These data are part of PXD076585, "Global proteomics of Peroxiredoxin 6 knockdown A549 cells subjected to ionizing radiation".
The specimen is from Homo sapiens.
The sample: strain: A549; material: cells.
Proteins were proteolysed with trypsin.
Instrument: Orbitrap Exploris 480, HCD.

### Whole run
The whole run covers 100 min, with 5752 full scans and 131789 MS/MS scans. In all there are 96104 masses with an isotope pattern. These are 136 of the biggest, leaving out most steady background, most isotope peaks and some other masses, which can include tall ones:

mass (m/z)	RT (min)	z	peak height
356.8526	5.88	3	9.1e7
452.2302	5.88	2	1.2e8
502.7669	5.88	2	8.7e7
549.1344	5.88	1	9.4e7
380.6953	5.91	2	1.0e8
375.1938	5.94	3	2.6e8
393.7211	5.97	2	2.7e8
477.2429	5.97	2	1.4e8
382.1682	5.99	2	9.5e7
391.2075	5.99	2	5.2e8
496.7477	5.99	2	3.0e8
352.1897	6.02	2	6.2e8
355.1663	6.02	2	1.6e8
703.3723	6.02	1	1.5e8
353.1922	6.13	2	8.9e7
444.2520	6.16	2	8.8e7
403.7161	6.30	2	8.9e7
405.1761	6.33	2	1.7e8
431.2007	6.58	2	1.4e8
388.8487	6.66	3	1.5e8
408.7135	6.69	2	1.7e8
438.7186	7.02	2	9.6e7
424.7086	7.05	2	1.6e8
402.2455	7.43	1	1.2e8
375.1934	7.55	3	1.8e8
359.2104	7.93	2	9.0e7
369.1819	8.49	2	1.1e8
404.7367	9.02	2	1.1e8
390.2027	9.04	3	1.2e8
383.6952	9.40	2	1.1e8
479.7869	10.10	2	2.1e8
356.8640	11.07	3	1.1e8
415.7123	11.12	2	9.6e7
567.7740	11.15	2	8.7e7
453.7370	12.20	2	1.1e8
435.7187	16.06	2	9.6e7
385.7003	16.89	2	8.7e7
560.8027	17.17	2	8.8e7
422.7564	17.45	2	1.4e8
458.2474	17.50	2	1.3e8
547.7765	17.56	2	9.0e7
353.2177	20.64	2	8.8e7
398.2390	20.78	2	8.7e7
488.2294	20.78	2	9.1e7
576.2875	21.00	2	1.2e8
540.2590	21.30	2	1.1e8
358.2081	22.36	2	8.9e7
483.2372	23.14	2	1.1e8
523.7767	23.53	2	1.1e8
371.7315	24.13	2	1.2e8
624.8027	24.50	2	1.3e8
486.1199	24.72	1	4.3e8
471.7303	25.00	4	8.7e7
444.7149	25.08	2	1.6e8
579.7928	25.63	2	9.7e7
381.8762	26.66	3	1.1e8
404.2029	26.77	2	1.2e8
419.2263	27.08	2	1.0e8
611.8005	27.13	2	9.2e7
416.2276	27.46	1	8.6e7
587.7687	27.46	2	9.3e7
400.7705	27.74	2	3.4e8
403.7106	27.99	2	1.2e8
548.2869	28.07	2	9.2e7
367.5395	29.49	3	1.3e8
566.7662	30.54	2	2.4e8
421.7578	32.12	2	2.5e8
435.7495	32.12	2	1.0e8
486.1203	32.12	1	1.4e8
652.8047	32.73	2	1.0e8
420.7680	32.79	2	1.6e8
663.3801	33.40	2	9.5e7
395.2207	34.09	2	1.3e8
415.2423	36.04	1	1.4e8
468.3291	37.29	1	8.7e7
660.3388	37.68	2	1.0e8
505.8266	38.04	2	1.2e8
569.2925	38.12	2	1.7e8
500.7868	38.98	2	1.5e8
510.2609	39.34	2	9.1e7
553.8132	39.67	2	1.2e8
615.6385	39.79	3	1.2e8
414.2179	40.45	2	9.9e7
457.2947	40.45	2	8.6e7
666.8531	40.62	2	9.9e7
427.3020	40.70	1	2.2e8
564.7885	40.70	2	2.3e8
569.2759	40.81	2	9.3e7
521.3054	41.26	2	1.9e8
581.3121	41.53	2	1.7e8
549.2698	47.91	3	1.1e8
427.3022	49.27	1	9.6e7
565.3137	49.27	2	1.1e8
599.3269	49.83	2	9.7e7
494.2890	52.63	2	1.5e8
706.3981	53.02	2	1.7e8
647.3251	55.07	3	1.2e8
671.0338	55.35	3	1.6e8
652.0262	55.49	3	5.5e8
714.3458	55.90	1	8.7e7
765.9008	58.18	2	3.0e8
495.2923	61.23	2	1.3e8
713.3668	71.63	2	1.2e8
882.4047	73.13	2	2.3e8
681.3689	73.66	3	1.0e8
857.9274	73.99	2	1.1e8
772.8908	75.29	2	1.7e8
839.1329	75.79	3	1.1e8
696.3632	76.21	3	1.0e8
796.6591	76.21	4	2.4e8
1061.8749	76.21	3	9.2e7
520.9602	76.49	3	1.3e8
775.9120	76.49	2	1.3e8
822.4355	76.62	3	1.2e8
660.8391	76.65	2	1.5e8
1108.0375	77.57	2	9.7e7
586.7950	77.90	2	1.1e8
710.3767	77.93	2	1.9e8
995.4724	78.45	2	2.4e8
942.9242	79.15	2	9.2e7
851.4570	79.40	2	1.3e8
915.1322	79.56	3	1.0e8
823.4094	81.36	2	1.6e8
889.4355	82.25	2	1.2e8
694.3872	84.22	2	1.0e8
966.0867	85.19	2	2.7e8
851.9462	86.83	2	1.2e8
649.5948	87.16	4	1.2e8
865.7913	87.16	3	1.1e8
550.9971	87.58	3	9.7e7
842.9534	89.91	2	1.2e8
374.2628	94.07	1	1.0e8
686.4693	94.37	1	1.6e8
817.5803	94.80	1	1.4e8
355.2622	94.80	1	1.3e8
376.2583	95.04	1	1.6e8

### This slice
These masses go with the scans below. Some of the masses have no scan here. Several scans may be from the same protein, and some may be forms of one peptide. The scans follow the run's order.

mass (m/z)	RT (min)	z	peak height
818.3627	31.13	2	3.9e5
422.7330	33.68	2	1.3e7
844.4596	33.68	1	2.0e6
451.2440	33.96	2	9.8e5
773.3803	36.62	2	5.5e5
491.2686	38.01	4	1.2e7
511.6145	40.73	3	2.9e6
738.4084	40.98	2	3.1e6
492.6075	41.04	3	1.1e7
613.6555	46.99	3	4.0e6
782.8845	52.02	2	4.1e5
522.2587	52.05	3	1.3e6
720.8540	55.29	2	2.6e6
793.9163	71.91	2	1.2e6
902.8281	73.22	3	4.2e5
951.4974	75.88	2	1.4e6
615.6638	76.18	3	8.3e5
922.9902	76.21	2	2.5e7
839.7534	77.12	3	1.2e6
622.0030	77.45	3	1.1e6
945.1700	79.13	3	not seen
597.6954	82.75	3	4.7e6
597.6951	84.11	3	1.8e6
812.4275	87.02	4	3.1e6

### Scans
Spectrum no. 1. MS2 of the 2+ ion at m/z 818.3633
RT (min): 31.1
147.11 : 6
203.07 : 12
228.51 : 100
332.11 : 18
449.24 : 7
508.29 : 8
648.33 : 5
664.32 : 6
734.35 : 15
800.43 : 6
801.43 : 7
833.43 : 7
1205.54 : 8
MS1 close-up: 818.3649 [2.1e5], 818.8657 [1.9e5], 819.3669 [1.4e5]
Fragment ions: 147.11 y1, 203.07 b2, 332.11 b3, 734.35 y6, 833.43 y7, 1205.54 y10
Assignment: SDEVDEQVAC(cam)QEVK
Confidence: 90%
Other possibilities: none
From: A-kinase anchor protein 12 (AKAP12, Q02952)

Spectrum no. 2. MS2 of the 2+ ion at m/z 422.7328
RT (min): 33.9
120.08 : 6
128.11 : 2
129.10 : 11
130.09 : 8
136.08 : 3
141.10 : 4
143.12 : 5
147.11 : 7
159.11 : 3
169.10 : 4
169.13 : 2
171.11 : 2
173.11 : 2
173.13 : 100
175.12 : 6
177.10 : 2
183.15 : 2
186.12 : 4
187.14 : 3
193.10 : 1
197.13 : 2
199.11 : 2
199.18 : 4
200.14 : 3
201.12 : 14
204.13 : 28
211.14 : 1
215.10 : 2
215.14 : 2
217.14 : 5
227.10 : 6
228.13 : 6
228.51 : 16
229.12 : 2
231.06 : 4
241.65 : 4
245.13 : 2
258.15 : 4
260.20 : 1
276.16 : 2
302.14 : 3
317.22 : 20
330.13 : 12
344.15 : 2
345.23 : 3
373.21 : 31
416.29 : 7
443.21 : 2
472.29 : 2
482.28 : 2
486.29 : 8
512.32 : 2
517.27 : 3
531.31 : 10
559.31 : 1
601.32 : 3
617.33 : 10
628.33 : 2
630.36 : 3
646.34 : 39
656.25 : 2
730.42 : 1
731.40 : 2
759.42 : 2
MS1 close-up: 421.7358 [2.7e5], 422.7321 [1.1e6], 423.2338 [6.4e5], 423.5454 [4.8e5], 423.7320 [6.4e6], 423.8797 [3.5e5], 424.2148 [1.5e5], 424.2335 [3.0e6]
Fragment ions: 129.10 y1-H2O, 130.09 y1-NH3, 147.11 y1, 200.14 a3, 228.13 b3, 258.15 y2-H2O, 276.16 y2, 373.21 y3, 486.29 y4, 617.33 y5, 730.42 y6
Assignment: GGIMLPEK
Confidence: 99%
Other possibilities: none
From: 10 kDa heat shock protein, mitochondrial (HSPE1, P61604)

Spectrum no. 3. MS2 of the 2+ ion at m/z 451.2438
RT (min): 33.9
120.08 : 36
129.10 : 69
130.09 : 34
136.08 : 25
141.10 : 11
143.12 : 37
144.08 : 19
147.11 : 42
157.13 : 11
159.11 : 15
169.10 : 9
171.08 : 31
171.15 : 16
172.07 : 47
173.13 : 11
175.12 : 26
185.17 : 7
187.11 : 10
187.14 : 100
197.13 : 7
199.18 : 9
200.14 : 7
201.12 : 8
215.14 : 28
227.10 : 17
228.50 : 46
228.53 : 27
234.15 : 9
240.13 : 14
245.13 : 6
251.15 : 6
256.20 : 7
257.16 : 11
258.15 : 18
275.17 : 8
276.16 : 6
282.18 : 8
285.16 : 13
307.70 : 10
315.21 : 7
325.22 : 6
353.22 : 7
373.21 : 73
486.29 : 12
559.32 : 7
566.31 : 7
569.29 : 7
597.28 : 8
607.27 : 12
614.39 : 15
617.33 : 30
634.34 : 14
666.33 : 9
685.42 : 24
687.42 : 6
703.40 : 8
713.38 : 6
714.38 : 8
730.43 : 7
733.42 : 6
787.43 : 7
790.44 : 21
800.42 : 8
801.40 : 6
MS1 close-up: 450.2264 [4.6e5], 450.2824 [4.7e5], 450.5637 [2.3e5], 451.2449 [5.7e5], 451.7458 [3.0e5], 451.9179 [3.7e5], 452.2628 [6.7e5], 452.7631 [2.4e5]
Relative to scan 2, the neutral mass is about 57.02 Da heavier. Shared peaks include scan 2's y1, y2, y3, y4, y5 and y6. Shifted by that mass: scan 2's b3 to 285.16.
Fragment ions: 129.10 y1-H2O, 130.09 y1-NH3, 144.08 a2, 147.11 y1, 172.07 b2, 257.16 a3, 258.15 y2-H2O, 276.16 y2, 285.16 b3, 373.21 y3, 486.29 y4, 617.33 y5, 713.38 y6-NH3, 730.43 y6, 787.43 y7
Assignment: (cam)-GGIMLPEK
Confidence: 90%
Other possibilities: none
From: 10 kDa heat shock protein, mitochondrial (HSPE1, P61604)

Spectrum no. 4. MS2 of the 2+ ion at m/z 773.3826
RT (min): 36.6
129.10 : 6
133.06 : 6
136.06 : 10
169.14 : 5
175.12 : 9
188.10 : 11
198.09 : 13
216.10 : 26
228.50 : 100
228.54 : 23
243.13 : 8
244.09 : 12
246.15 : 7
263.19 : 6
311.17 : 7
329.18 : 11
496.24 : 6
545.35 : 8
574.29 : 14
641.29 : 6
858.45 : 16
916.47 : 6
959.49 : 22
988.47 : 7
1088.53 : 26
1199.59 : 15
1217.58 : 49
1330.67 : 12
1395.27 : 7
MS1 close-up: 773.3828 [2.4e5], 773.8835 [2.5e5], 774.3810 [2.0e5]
Fragment ions: 175.12 y1, 188.10 a2, 198.09 b2-H2O, 216.10 b2, 243.13 internal IE, 246.15 y2, 311.17 b3-H2O, 329.18 b3, 574.29 y5, 858.45 y8, 959.49 y9, 1088.53 y10, 1217.58 y11, 1330.67 y12
Assignment: NTIEETGNLAEQAR
Confidence: 99%
Other possibilities: none
From: Laminin subunit gamma-1 (LAMC1, P11047)

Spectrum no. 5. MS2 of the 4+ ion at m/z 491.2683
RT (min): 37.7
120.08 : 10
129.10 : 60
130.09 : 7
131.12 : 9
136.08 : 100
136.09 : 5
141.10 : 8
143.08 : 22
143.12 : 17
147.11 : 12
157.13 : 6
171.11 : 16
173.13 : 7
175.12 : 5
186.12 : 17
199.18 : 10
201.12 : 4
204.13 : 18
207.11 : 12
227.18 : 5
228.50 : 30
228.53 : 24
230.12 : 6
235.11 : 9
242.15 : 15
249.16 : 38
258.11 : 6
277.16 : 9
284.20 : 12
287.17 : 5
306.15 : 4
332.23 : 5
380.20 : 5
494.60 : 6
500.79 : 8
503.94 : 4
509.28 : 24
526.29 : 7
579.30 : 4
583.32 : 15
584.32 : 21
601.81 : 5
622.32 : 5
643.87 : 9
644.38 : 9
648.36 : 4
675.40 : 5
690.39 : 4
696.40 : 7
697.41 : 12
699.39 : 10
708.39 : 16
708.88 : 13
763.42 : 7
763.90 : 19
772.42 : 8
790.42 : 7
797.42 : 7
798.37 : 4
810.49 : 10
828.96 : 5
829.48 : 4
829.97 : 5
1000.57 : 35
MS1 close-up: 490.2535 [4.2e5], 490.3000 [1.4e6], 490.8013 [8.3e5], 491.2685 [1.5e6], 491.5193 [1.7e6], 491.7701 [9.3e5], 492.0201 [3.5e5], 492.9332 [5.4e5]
Fragment ions: 129.10 y1-H2O, 130.09 y1-NH3, 136.08 imm(Y), 143.08 b2, 147.11 y1, 287.17 internal TGK, 306.15 b3, 332.23 y2, 500.79 y8++, 643.87 y11++, 644.38 y11++ iso1, 675.40 y5, 699.39 y12-H2O++, 708.39 y12++, 763.42 y13-H2O++, 763.90 y13-NH3++, 772.42 y13++, 790.42 y6, 828.96 y14++, 1000.57 y8
Assignment: AAYLQETGKPLDETLK(cam)K
Confidence: 70%
Other possibilities: none
From: Annexin A1 (ANXA1, P04083), if the peptide is right

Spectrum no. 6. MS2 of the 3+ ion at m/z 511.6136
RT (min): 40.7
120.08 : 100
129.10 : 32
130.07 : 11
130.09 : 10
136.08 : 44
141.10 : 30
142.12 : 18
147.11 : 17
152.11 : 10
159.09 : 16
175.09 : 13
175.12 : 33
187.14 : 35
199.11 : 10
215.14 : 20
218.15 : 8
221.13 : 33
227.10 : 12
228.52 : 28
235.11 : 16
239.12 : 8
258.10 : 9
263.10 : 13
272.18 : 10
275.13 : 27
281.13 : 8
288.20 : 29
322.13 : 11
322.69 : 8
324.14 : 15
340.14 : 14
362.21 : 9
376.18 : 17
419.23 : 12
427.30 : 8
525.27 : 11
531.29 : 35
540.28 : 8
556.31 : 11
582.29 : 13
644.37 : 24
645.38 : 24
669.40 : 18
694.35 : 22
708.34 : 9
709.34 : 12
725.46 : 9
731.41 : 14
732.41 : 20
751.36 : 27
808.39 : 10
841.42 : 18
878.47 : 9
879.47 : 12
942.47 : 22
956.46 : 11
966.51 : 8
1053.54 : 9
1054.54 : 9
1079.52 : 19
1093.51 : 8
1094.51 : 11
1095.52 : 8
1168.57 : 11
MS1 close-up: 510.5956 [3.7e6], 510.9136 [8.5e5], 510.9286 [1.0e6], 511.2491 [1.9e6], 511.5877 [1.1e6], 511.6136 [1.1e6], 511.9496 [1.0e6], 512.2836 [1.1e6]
Fragment ions: 129.10 a2, 130.09 y1-NH3, 136.08 imm(Y), 147.11 y1, 362.21 y4, 376.18 y7++, 525.27 y5, 556.31 b5, 669.40 b6, 751.36 y7
Assignment: VGDK(cam)VLLPEYGGTK
Confidence: 20%
Other possibilities: (cam)-VGDKVLLPEYGGTK [10%]; VGD(cam)KVLLPEYGGTK [10%]
From: 10 kDa heat shock protein, mitochondrial (HSPE1, P61604), if the peptide is right

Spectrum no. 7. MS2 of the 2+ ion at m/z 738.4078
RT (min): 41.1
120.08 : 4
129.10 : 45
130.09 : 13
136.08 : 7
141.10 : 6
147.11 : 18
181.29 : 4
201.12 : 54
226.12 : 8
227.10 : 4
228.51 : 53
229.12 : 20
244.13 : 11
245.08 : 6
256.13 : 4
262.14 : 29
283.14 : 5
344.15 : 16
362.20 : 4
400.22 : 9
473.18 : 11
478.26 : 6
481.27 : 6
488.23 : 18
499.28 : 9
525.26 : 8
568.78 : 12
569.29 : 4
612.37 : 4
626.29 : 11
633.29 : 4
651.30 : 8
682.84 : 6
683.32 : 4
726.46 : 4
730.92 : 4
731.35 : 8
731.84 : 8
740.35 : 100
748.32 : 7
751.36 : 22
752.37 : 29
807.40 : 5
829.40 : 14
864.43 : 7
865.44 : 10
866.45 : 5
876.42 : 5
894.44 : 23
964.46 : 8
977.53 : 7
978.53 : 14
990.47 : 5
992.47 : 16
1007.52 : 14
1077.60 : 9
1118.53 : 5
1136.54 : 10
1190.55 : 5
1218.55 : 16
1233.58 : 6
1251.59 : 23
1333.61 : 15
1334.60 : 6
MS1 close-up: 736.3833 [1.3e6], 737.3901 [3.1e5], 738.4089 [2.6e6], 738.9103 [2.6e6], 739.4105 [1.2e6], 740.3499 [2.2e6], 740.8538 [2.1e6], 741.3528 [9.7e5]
Fragment ions: 129.10 a2, 130.09 y1-NH3, 136.08 imm(Y), 147.11 y1, 244.13 a3, 362.20 y4, 400.22 b4, 481.27 b5-H2O, 499.28 b5, 525.26 y5, 612.37 b6, 751.36 y7, 977.53 y9
Assignment: VGDKVLLPEYGGTK
Confidence: 99%
Other possibilities: none
From: 10 kDa heat shock protein, mitochondrial (HSPE1, P61604)

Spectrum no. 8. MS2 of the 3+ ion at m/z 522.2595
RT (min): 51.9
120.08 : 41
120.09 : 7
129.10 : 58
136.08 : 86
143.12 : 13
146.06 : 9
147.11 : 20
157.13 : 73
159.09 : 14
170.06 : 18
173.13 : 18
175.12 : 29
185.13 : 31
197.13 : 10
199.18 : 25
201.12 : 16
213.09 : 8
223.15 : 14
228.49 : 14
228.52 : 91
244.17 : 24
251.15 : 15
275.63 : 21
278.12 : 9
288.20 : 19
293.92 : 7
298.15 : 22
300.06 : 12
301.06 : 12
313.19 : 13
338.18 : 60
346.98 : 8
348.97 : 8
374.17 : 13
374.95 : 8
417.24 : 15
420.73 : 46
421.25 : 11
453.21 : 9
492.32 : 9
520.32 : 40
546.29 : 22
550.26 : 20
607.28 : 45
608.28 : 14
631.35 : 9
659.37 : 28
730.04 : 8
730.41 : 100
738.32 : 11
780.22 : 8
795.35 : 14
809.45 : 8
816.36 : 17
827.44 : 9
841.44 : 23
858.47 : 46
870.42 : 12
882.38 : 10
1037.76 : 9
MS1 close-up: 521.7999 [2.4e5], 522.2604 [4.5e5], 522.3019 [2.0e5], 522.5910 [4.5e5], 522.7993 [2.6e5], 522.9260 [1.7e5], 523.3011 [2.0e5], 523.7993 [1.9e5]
Fragment ions: 136.08 imm(Y), 175.12 y1, 223.15 a2, 251.15 b2, 275.63 y4++, 338.18 y2, 421.25 b4, 453.21 y3, 520.32 b5, 550.26 y4, 607.28 y5, 738.32 y6, 795.35 y7, 827.44 b8, 882.38 y8
Assignment: HIGLVYSGMGPDYR
Confidence: 99%
Other possibilities: none
From: Proteasome subunit alpha type-2 (PSMA2, P25787)
Likely co-fragmented peptide: ALQALEELR, charge 2, m/z 521.80; its peaks: 185.13 b2, 288.20 y2, 313.19 b3, 417.24 y3, 659.37 y5, 730.41 y6

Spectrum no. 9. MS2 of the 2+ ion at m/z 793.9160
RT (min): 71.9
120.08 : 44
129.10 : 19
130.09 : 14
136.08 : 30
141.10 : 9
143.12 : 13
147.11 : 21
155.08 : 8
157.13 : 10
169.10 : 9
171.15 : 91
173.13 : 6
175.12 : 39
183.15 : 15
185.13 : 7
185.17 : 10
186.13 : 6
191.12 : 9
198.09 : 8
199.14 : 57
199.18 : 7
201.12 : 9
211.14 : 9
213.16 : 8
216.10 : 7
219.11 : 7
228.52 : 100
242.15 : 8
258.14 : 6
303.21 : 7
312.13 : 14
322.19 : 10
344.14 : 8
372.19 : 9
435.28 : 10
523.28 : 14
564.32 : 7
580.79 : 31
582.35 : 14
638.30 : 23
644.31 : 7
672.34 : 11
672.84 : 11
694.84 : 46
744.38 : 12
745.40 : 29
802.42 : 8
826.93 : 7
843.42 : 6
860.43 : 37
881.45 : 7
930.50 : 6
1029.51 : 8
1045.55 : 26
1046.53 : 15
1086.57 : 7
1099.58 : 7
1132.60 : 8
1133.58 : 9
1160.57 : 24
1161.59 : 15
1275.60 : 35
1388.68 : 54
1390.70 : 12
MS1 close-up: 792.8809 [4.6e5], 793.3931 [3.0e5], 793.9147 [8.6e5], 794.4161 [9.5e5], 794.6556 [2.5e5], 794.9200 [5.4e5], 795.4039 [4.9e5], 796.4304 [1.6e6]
Fragment ions: 120.08 imm(F), 136.08 imm(Y), 171.15 a2, 175.12 y1, 185.17 internal VL-CO, 199.14 b2, 213.16 internal VL, 322.19 y2, 344.14 internal LDD, 435.28 y3, 523.28 y7++, 580.79 y8++, 582.35 y4, 638.30 y9++, 694.84 y10++, 744.38 y11++, 745.40 y5, 860.43 y6, 1045.55 y7, 1160.57 y8, 1275.60 y9, 1388.68 y10
Assignment: VVLDDK(cam)DYFLFR
Confidence: 75%
Other possibilities: none
From: 10 kDa heat shock protein, mitochondrial (HSPE1, P61604), if the peptide is right

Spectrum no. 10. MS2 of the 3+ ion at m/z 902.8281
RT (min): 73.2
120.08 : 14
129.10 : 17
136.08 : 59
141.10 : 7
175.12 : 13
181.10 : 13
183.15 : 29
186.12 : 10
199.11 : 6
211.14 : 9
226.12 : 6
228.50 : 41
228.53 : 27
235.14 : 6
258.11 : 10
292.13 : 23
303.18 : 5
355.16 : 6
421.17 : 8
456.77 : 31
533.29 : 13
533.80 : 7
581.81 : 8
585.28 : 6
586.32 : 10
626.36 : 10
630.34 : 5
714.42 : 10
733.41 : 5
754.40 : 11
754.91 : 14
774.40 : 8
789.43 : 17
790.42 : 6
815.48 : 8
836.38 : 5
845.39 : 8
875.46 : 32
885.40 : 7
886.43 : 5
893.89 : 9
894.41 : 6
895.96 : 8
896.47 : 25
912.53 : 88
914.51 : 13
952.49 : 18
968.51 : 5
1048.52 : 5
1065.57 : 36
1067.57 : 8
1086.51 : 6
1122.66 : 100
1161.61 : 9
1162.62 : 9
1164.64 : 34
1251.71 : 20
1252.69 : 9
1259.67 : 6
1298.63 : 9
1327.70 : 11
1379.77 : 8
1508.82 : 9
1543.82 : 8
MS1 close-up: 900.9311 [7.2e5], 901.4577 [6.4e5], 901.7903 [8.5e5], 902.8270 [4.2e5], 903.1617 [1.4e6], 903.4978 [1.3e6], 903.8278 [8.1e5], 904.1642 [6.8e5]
Fragment ions: 136.08 imm(Y), 141.10 b2-H2O++, 175.12 y1, 181.10 internal PT-H2O, 183.15 internal PI-CO, 199.11 internal PT, 211.14 internal PI, 258.11 internal QE, 292.13 internal QY, 303.18 y2, 355.16 internal QEP, 421.17 internal YQE, 456.77 y8++, 533.29 b8++, 626.36 b5, 714.42 y6, 789.43 b6, 815.48 y7, 912.53 y8, 952.49 b7, 1065.57 b8, 1122.66 y10, 1164.64 b9, 1251.71 y11, 1327.70 b10, 1379.77 y12
Assignment: K(cam)LAQQYYLVYQEPIPTAQLVQR
Confidence: 75%
Other possibilities: (cam)-KLAQQYYLVYQEPIPTAQLVQR [5%]
From: Proteasome subunit alpha type-2 (PSMA2, P25787), if the peptide is right

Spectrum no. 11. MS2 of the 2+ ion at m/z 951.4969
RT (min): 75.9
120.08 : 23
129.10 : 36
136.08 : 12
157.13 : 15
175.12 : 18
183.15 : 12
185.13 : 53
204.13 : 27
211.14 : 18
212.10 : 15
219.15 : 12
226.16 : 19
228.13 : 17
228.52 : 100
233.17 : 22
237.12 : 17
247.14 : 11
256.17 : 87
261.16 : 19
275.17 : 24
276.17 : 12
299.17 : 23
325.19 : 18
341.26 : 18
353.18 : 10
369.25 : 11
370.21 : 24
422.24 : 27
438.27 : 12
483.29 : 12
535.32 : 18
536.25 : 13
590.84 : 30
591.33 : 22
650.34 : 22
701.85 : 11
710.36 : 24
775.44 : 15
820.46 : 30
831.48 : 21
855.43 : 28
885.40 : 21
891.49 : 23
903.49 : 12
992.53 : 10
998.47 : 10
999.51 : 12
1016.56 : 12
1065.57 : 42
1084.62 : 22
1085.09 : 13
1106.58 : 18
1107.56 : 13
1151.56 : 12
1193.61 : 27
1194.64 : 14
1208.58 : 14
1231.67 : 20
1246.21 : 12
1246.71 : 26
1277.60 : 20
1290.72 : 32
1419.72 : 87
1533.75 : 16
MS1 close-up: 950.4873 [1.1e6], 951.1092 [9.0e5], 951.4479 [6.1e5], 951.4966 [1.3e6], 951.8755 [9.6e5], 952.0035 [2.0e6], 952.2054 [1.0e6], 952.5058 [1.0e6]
Fragment ions: none made
Assignment: unknown

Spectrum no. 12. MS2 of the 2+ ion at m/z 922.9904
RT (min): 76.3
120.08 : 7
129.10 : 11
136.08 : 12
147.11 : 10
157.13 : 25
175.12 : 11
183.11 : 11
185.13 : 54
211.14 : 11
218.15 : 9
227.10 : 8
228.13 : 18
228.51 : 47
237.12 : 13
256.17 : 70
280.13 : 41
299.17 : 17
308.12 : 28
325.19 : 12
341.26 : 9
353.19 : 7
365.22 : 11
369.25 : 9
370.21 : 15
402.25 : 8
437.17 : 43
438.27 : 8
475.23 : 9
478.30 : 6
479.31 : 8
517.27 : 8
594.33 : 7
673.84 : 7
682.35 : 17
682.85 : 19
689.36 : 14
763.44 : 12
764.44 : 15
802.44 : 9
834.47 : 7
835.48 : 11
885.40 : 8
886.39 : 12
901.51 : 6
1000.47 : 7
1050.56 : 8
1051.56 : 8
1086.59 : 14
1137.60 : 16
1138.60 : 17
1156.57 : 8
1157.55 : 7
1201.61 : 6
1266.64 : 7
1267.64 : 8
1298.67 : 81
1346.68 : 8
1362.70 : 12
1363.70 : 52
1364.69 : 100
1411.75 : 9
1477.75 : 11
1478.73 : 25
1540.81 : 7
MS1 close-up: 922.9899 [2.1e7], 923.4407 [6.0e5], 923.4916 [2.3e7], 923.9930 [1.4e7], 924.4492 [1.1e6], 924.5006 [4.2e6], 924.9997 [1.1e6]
Fragment ions: 120.08 imm(F), 129.10 y1-H2O, 147.11 y1, 157.13 a2, 185.13 b2, 218.15 y2, 256.17 b3, 299.17 internal ALN, 325.19 internal LNP, 341.26 a4, 365.22 y3, 369.25 b4, 370.21 internal AALN, 478.30 y4, 763.44 y7, 834.47 y8, 1362.70 y13
Assignment: LAALNPESNTAGLDIFAK
Confidence: 99%
Other possibilities: none
From: Chloride intracellular channel protein 1 (CLIC1, O00299)

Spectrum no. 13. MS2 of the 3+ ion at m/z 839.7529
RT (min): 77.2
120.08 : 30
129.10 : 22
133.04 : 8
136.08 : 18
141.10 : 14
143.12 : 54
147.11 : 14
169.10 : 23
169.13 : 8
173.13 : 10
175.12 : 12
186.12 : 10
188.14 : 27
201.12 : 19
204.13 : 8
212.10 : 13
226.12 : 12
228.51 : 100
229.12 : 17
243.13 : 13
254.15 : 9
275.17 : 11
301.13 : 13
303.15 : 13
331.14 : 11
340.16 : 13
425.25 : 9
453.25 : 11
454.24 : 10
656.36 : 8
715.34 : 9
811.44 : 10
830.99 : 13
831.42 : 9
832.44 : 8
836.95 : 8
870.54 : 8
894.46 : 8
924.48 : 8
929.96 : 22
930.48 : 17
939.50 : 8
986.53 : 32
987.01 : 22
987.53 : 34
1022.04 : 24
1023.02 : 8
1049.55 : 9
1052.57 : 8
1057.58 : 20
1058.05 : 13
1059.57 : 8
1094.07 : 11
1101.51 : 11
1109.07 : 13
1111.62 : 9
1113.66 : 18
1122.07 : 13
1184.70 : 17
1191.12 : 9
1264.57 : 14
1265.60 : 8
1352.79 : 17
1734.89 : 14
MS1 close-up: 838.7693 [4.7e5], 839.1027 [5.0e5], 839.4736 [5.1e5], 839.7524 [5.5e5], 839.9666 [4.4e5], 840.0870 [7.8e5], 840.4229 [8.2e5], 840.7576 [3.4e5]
Fragment ions: 120.08 imm(F), 129.10 y1-H2O, 133.04 imm(C(cam)), 136.08 imm(Y), 143.12 a1, 147.11 y1, 212.10 internal PGG, 303.15 a2, 331.14 b2, 340.16 internal PGGQ, 453.25 internal PGGQL, 715.34 y6, 924.48 y16++, 1094.07 y20++, 1101.51 y10, 1264.57 y11, 1734.89 y15
Assignment: (cam)-LC(cam)PGGQLPFLLYGTEVHTDTNK
Confidence: 40%
Other possibilities: none
From: Chloride intracellular channel protein 1 (CLIC1, O00299), if the peptide is right

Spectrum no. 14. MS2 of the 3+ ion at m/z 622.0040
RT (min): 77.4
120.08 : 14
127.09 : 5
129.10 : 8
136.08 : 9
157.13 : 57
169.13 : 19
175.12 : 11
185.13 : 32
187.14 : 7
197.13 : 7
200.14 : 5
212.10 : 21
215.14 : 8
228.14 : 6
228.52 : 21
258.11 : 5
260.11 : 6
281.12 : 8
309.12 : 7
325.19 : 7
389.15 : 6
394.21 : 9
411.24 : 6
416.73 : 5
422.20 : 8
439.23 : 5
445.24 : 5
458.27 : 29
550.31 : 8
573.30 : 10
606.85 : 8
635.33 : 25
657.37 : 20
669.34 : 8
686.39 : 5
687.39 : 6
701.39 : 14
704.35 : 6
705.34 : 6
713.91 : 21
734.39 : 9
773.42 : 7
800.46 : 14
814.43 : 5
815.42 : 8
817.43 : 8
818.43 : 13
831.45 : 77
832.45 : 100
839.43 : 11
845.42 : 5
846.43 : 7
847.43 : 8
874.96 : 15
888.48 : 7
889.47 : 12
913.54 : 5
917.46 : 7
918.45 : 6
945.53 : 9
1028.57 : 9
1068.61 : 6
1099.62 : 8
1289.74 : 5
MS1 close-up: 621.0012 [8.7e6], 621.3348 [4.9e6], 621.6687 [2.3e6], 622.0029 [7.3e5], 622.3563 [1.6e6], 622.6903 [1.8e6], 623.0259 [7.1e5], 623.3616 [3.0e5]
Fragment ions: 175.12 y1, 445.24 b9++, 773.42 y14-H2O++, 818.43 b8, 845.42 y7-NH3, 889.47 b9, 1028.57 y9-H2O
Assignment: KTAEISSTALRSSPIM(ox)R
Confidence: 60%
Other possibilities: none
From: Inositol hexakisphosphate and diphosphoinositol-pentakisphosphate kinase 2 (PPIP5K2, O43314), if the peptide is right

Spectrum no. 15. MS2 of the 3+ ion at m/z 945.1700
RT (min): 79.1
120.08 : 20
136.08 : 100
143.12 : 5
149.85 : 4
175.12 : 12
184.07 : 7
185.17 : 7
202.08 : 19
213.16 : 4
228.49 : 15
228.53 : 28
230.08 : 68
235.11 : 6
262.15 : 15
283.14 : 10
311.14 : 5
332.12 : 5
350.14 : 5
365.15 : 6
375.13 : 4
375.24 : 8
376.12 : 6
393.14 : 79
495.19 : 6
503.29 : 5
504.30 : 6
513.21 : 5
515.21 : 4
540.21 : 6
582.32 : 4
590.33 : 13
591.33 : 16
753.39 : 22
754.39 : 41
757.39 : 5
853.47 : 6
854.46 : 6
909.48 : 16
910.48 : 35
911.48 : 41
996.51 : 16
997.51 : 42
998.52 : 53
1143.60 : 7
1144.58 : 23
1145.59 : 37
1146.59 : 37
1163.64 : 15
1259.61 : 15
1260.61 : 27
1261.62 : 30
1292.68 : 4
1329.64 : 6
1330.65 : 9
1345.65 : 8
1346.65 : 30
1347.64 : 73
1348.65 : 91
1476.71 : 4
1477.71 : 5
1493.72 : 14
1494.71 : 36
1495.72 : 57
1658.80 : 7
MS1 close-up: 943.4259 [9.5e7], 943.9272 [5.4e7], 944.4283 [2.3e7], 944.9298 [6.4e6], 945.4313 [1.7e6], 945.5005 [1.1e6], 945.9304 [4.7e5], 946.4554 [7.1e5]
Fragment ions: 185.17 a2, 213.16 b2, 582.32 y11++, 1163.64 y11, 1292.68 y12
Assignment: VLGETANILETGETLEPAGAHLVLEEK
Confidence: 45%
Other possibilities: none
From: A-kinase anchor protein 12 (AKAP12, Q02952), if the peptide is right

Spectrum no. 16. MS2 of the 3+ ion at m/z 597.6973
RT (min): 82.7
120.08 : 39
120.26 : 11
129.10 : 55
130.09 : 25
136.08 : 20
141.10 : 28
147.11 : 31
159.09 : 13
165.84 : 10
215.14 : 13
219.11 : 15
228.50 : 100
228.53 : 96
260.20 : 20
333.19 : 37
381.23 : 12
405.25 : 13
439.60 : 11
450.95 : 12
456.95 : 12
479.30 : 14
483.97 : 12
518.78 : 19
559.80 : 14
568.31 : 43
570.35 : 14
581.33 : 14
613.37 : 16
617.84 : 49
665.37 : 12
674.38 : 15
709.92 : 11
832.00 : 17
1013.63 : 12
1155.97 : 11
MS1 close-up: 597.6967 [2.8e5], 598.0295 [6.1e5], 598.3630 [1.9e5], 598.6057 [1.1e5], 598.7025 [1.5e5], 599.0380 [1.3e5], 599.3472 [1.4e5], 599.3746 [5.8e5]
Fragment ions: 129.10 y1-H2O, 130.09 y1-NH3, 147.11 y1, 260.20 y2, 333.19 b6++, 381.23 b7-NH3++, 518.78 b9++, 559.80 b10-NH3++, 568.31 b10++, 617.84 b11++, 665.37 b6, 674.38 b12++, 832.00 y15++, 1013.63 y9
Assignment: KALTGH(cam)LEEVVLALLK
Confidence: 65%
Other possibilities: none
From: Annexin A1 (ANXA1, P04083), if the peptide is right

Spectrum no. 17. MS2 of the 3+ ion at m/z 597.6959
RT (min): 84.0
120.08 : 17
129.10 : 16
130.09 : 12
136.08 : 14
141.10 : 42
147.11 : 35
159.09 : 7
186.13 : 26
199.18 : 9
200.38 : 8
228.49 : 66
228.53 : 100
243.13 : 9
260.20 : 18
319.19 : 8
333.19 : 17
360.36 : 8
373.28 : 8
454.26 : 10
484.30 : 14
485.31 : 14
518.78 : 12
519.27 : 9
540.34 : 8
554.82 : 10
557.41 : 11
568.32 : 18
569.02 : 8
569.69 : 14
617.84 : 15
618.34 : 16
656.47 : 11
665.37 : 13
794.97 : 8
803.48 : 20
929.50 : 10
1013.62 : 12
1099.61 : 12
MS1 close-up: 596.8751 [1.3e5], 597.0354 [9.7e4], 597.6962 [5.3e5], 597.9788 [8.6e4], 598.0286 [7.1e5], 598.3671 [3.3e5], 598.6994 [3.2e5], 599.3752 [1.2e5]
Fragment ions: 129.10 y1-H2O, 130.09 y1-NH3, 147.11 y1, 186.13 b1, 260.20 y2, 333.19 b6++, 373.28 y3, 454.26 b8++, 518.78 b9++, 557.41 y5, 568.32 b10++, 617.84 b11++, 618.34 b11++ iso1, 656.47 y6, 665.37 b6, 794.97 y15-NH3++, 803.48 y15++, 1013.62 y9
Assignment: (cam)-KALTGHLEEVVLALLK
Confidence: 45%
Other possibilities: K(cam)ALTGHLEEVVLALLK [40%]
From: Annexin A1 (ANXA1, P04083)

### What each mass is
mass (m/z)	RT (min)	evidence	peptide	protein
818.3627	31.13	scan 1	SDEVDEQVAC(cam)QEVK	AKAP12
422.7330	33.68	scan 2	GGIMLPEK	HSPE1
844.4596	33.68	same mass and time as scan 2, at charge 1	GGIMLPEK	HSPE1
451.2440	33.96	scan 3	(cam)-GGIMLPEK	HSPE1
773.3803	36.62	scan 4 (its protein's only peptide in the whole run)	NTIEETGNLAEQAR	LAMC1 (rests on one peptide)
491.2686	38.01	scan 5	AAYLQETGKPLDETLK(cam)K (uncertain)	ANXA1, if the peptide is right
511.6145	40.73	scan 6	VGDK(cam)VLLPEYGGTK (only a guess)	HSPE1, if the peptide is right
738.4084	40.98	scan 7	VGDKVLLPEYGGTK	HSPE1
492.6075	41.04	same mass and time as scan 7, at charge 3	VGDKVLLPEYGGTK	HSPE1
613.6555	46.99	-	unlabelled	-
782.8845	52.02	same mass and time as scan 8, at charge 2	HIGLVYSGMGPDYR	PSMA2
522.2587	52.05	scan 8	HIGLVYSGMGPDYR	PSMA2
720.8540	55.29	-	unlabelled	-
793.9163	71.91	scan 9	VVLDDK(cam)DYFLFR (uncertain)	HSPE1, if the peptide is right
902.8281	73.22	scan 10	K(cam)LAQQYYLVYQEPIPTAQLVQR (uncertain)	PSMA2, if the peptide is right
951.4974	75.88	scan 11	unlabelled	-
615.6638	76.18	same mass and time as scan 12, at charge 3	LAALNPESNTAGLDIFAK	CLIC1
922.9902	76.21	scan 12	LAALNPESNTAGLDIFAK	CLIC1
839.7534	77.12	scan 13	(cam)-LC(cam)PGGQLPFLLYGTEVHTDTNK (only a guess)	CLIC1, if the peptide is right
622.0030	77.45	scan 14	KTAEISSTALRSSPIM(ox)R (uncertain)	PPIP5K2, if the peptide is right
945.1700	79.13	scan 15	VLGETANILETGETLEPAGAHLVLEEK (only a guess)	AKAP12, if the peptide is right
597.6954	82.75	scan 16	KALTGH(cam)LEEVVLALLK (uncertain)	ANXA1, if the peptide is right
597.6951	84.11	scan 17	(cam)-KALTGHLEEVVLALLK (site uncertain)	ANXA1
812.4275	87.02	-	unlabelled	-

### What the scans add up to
- Scans 2, 3 and 7: 2 peptides of 10 kDa heat shock protein, mitochondrial (HSPE1, P61604). These scans cover residues 29-36 and 67-80 of its 102 residues. Scans 6 and 9 may belong here too.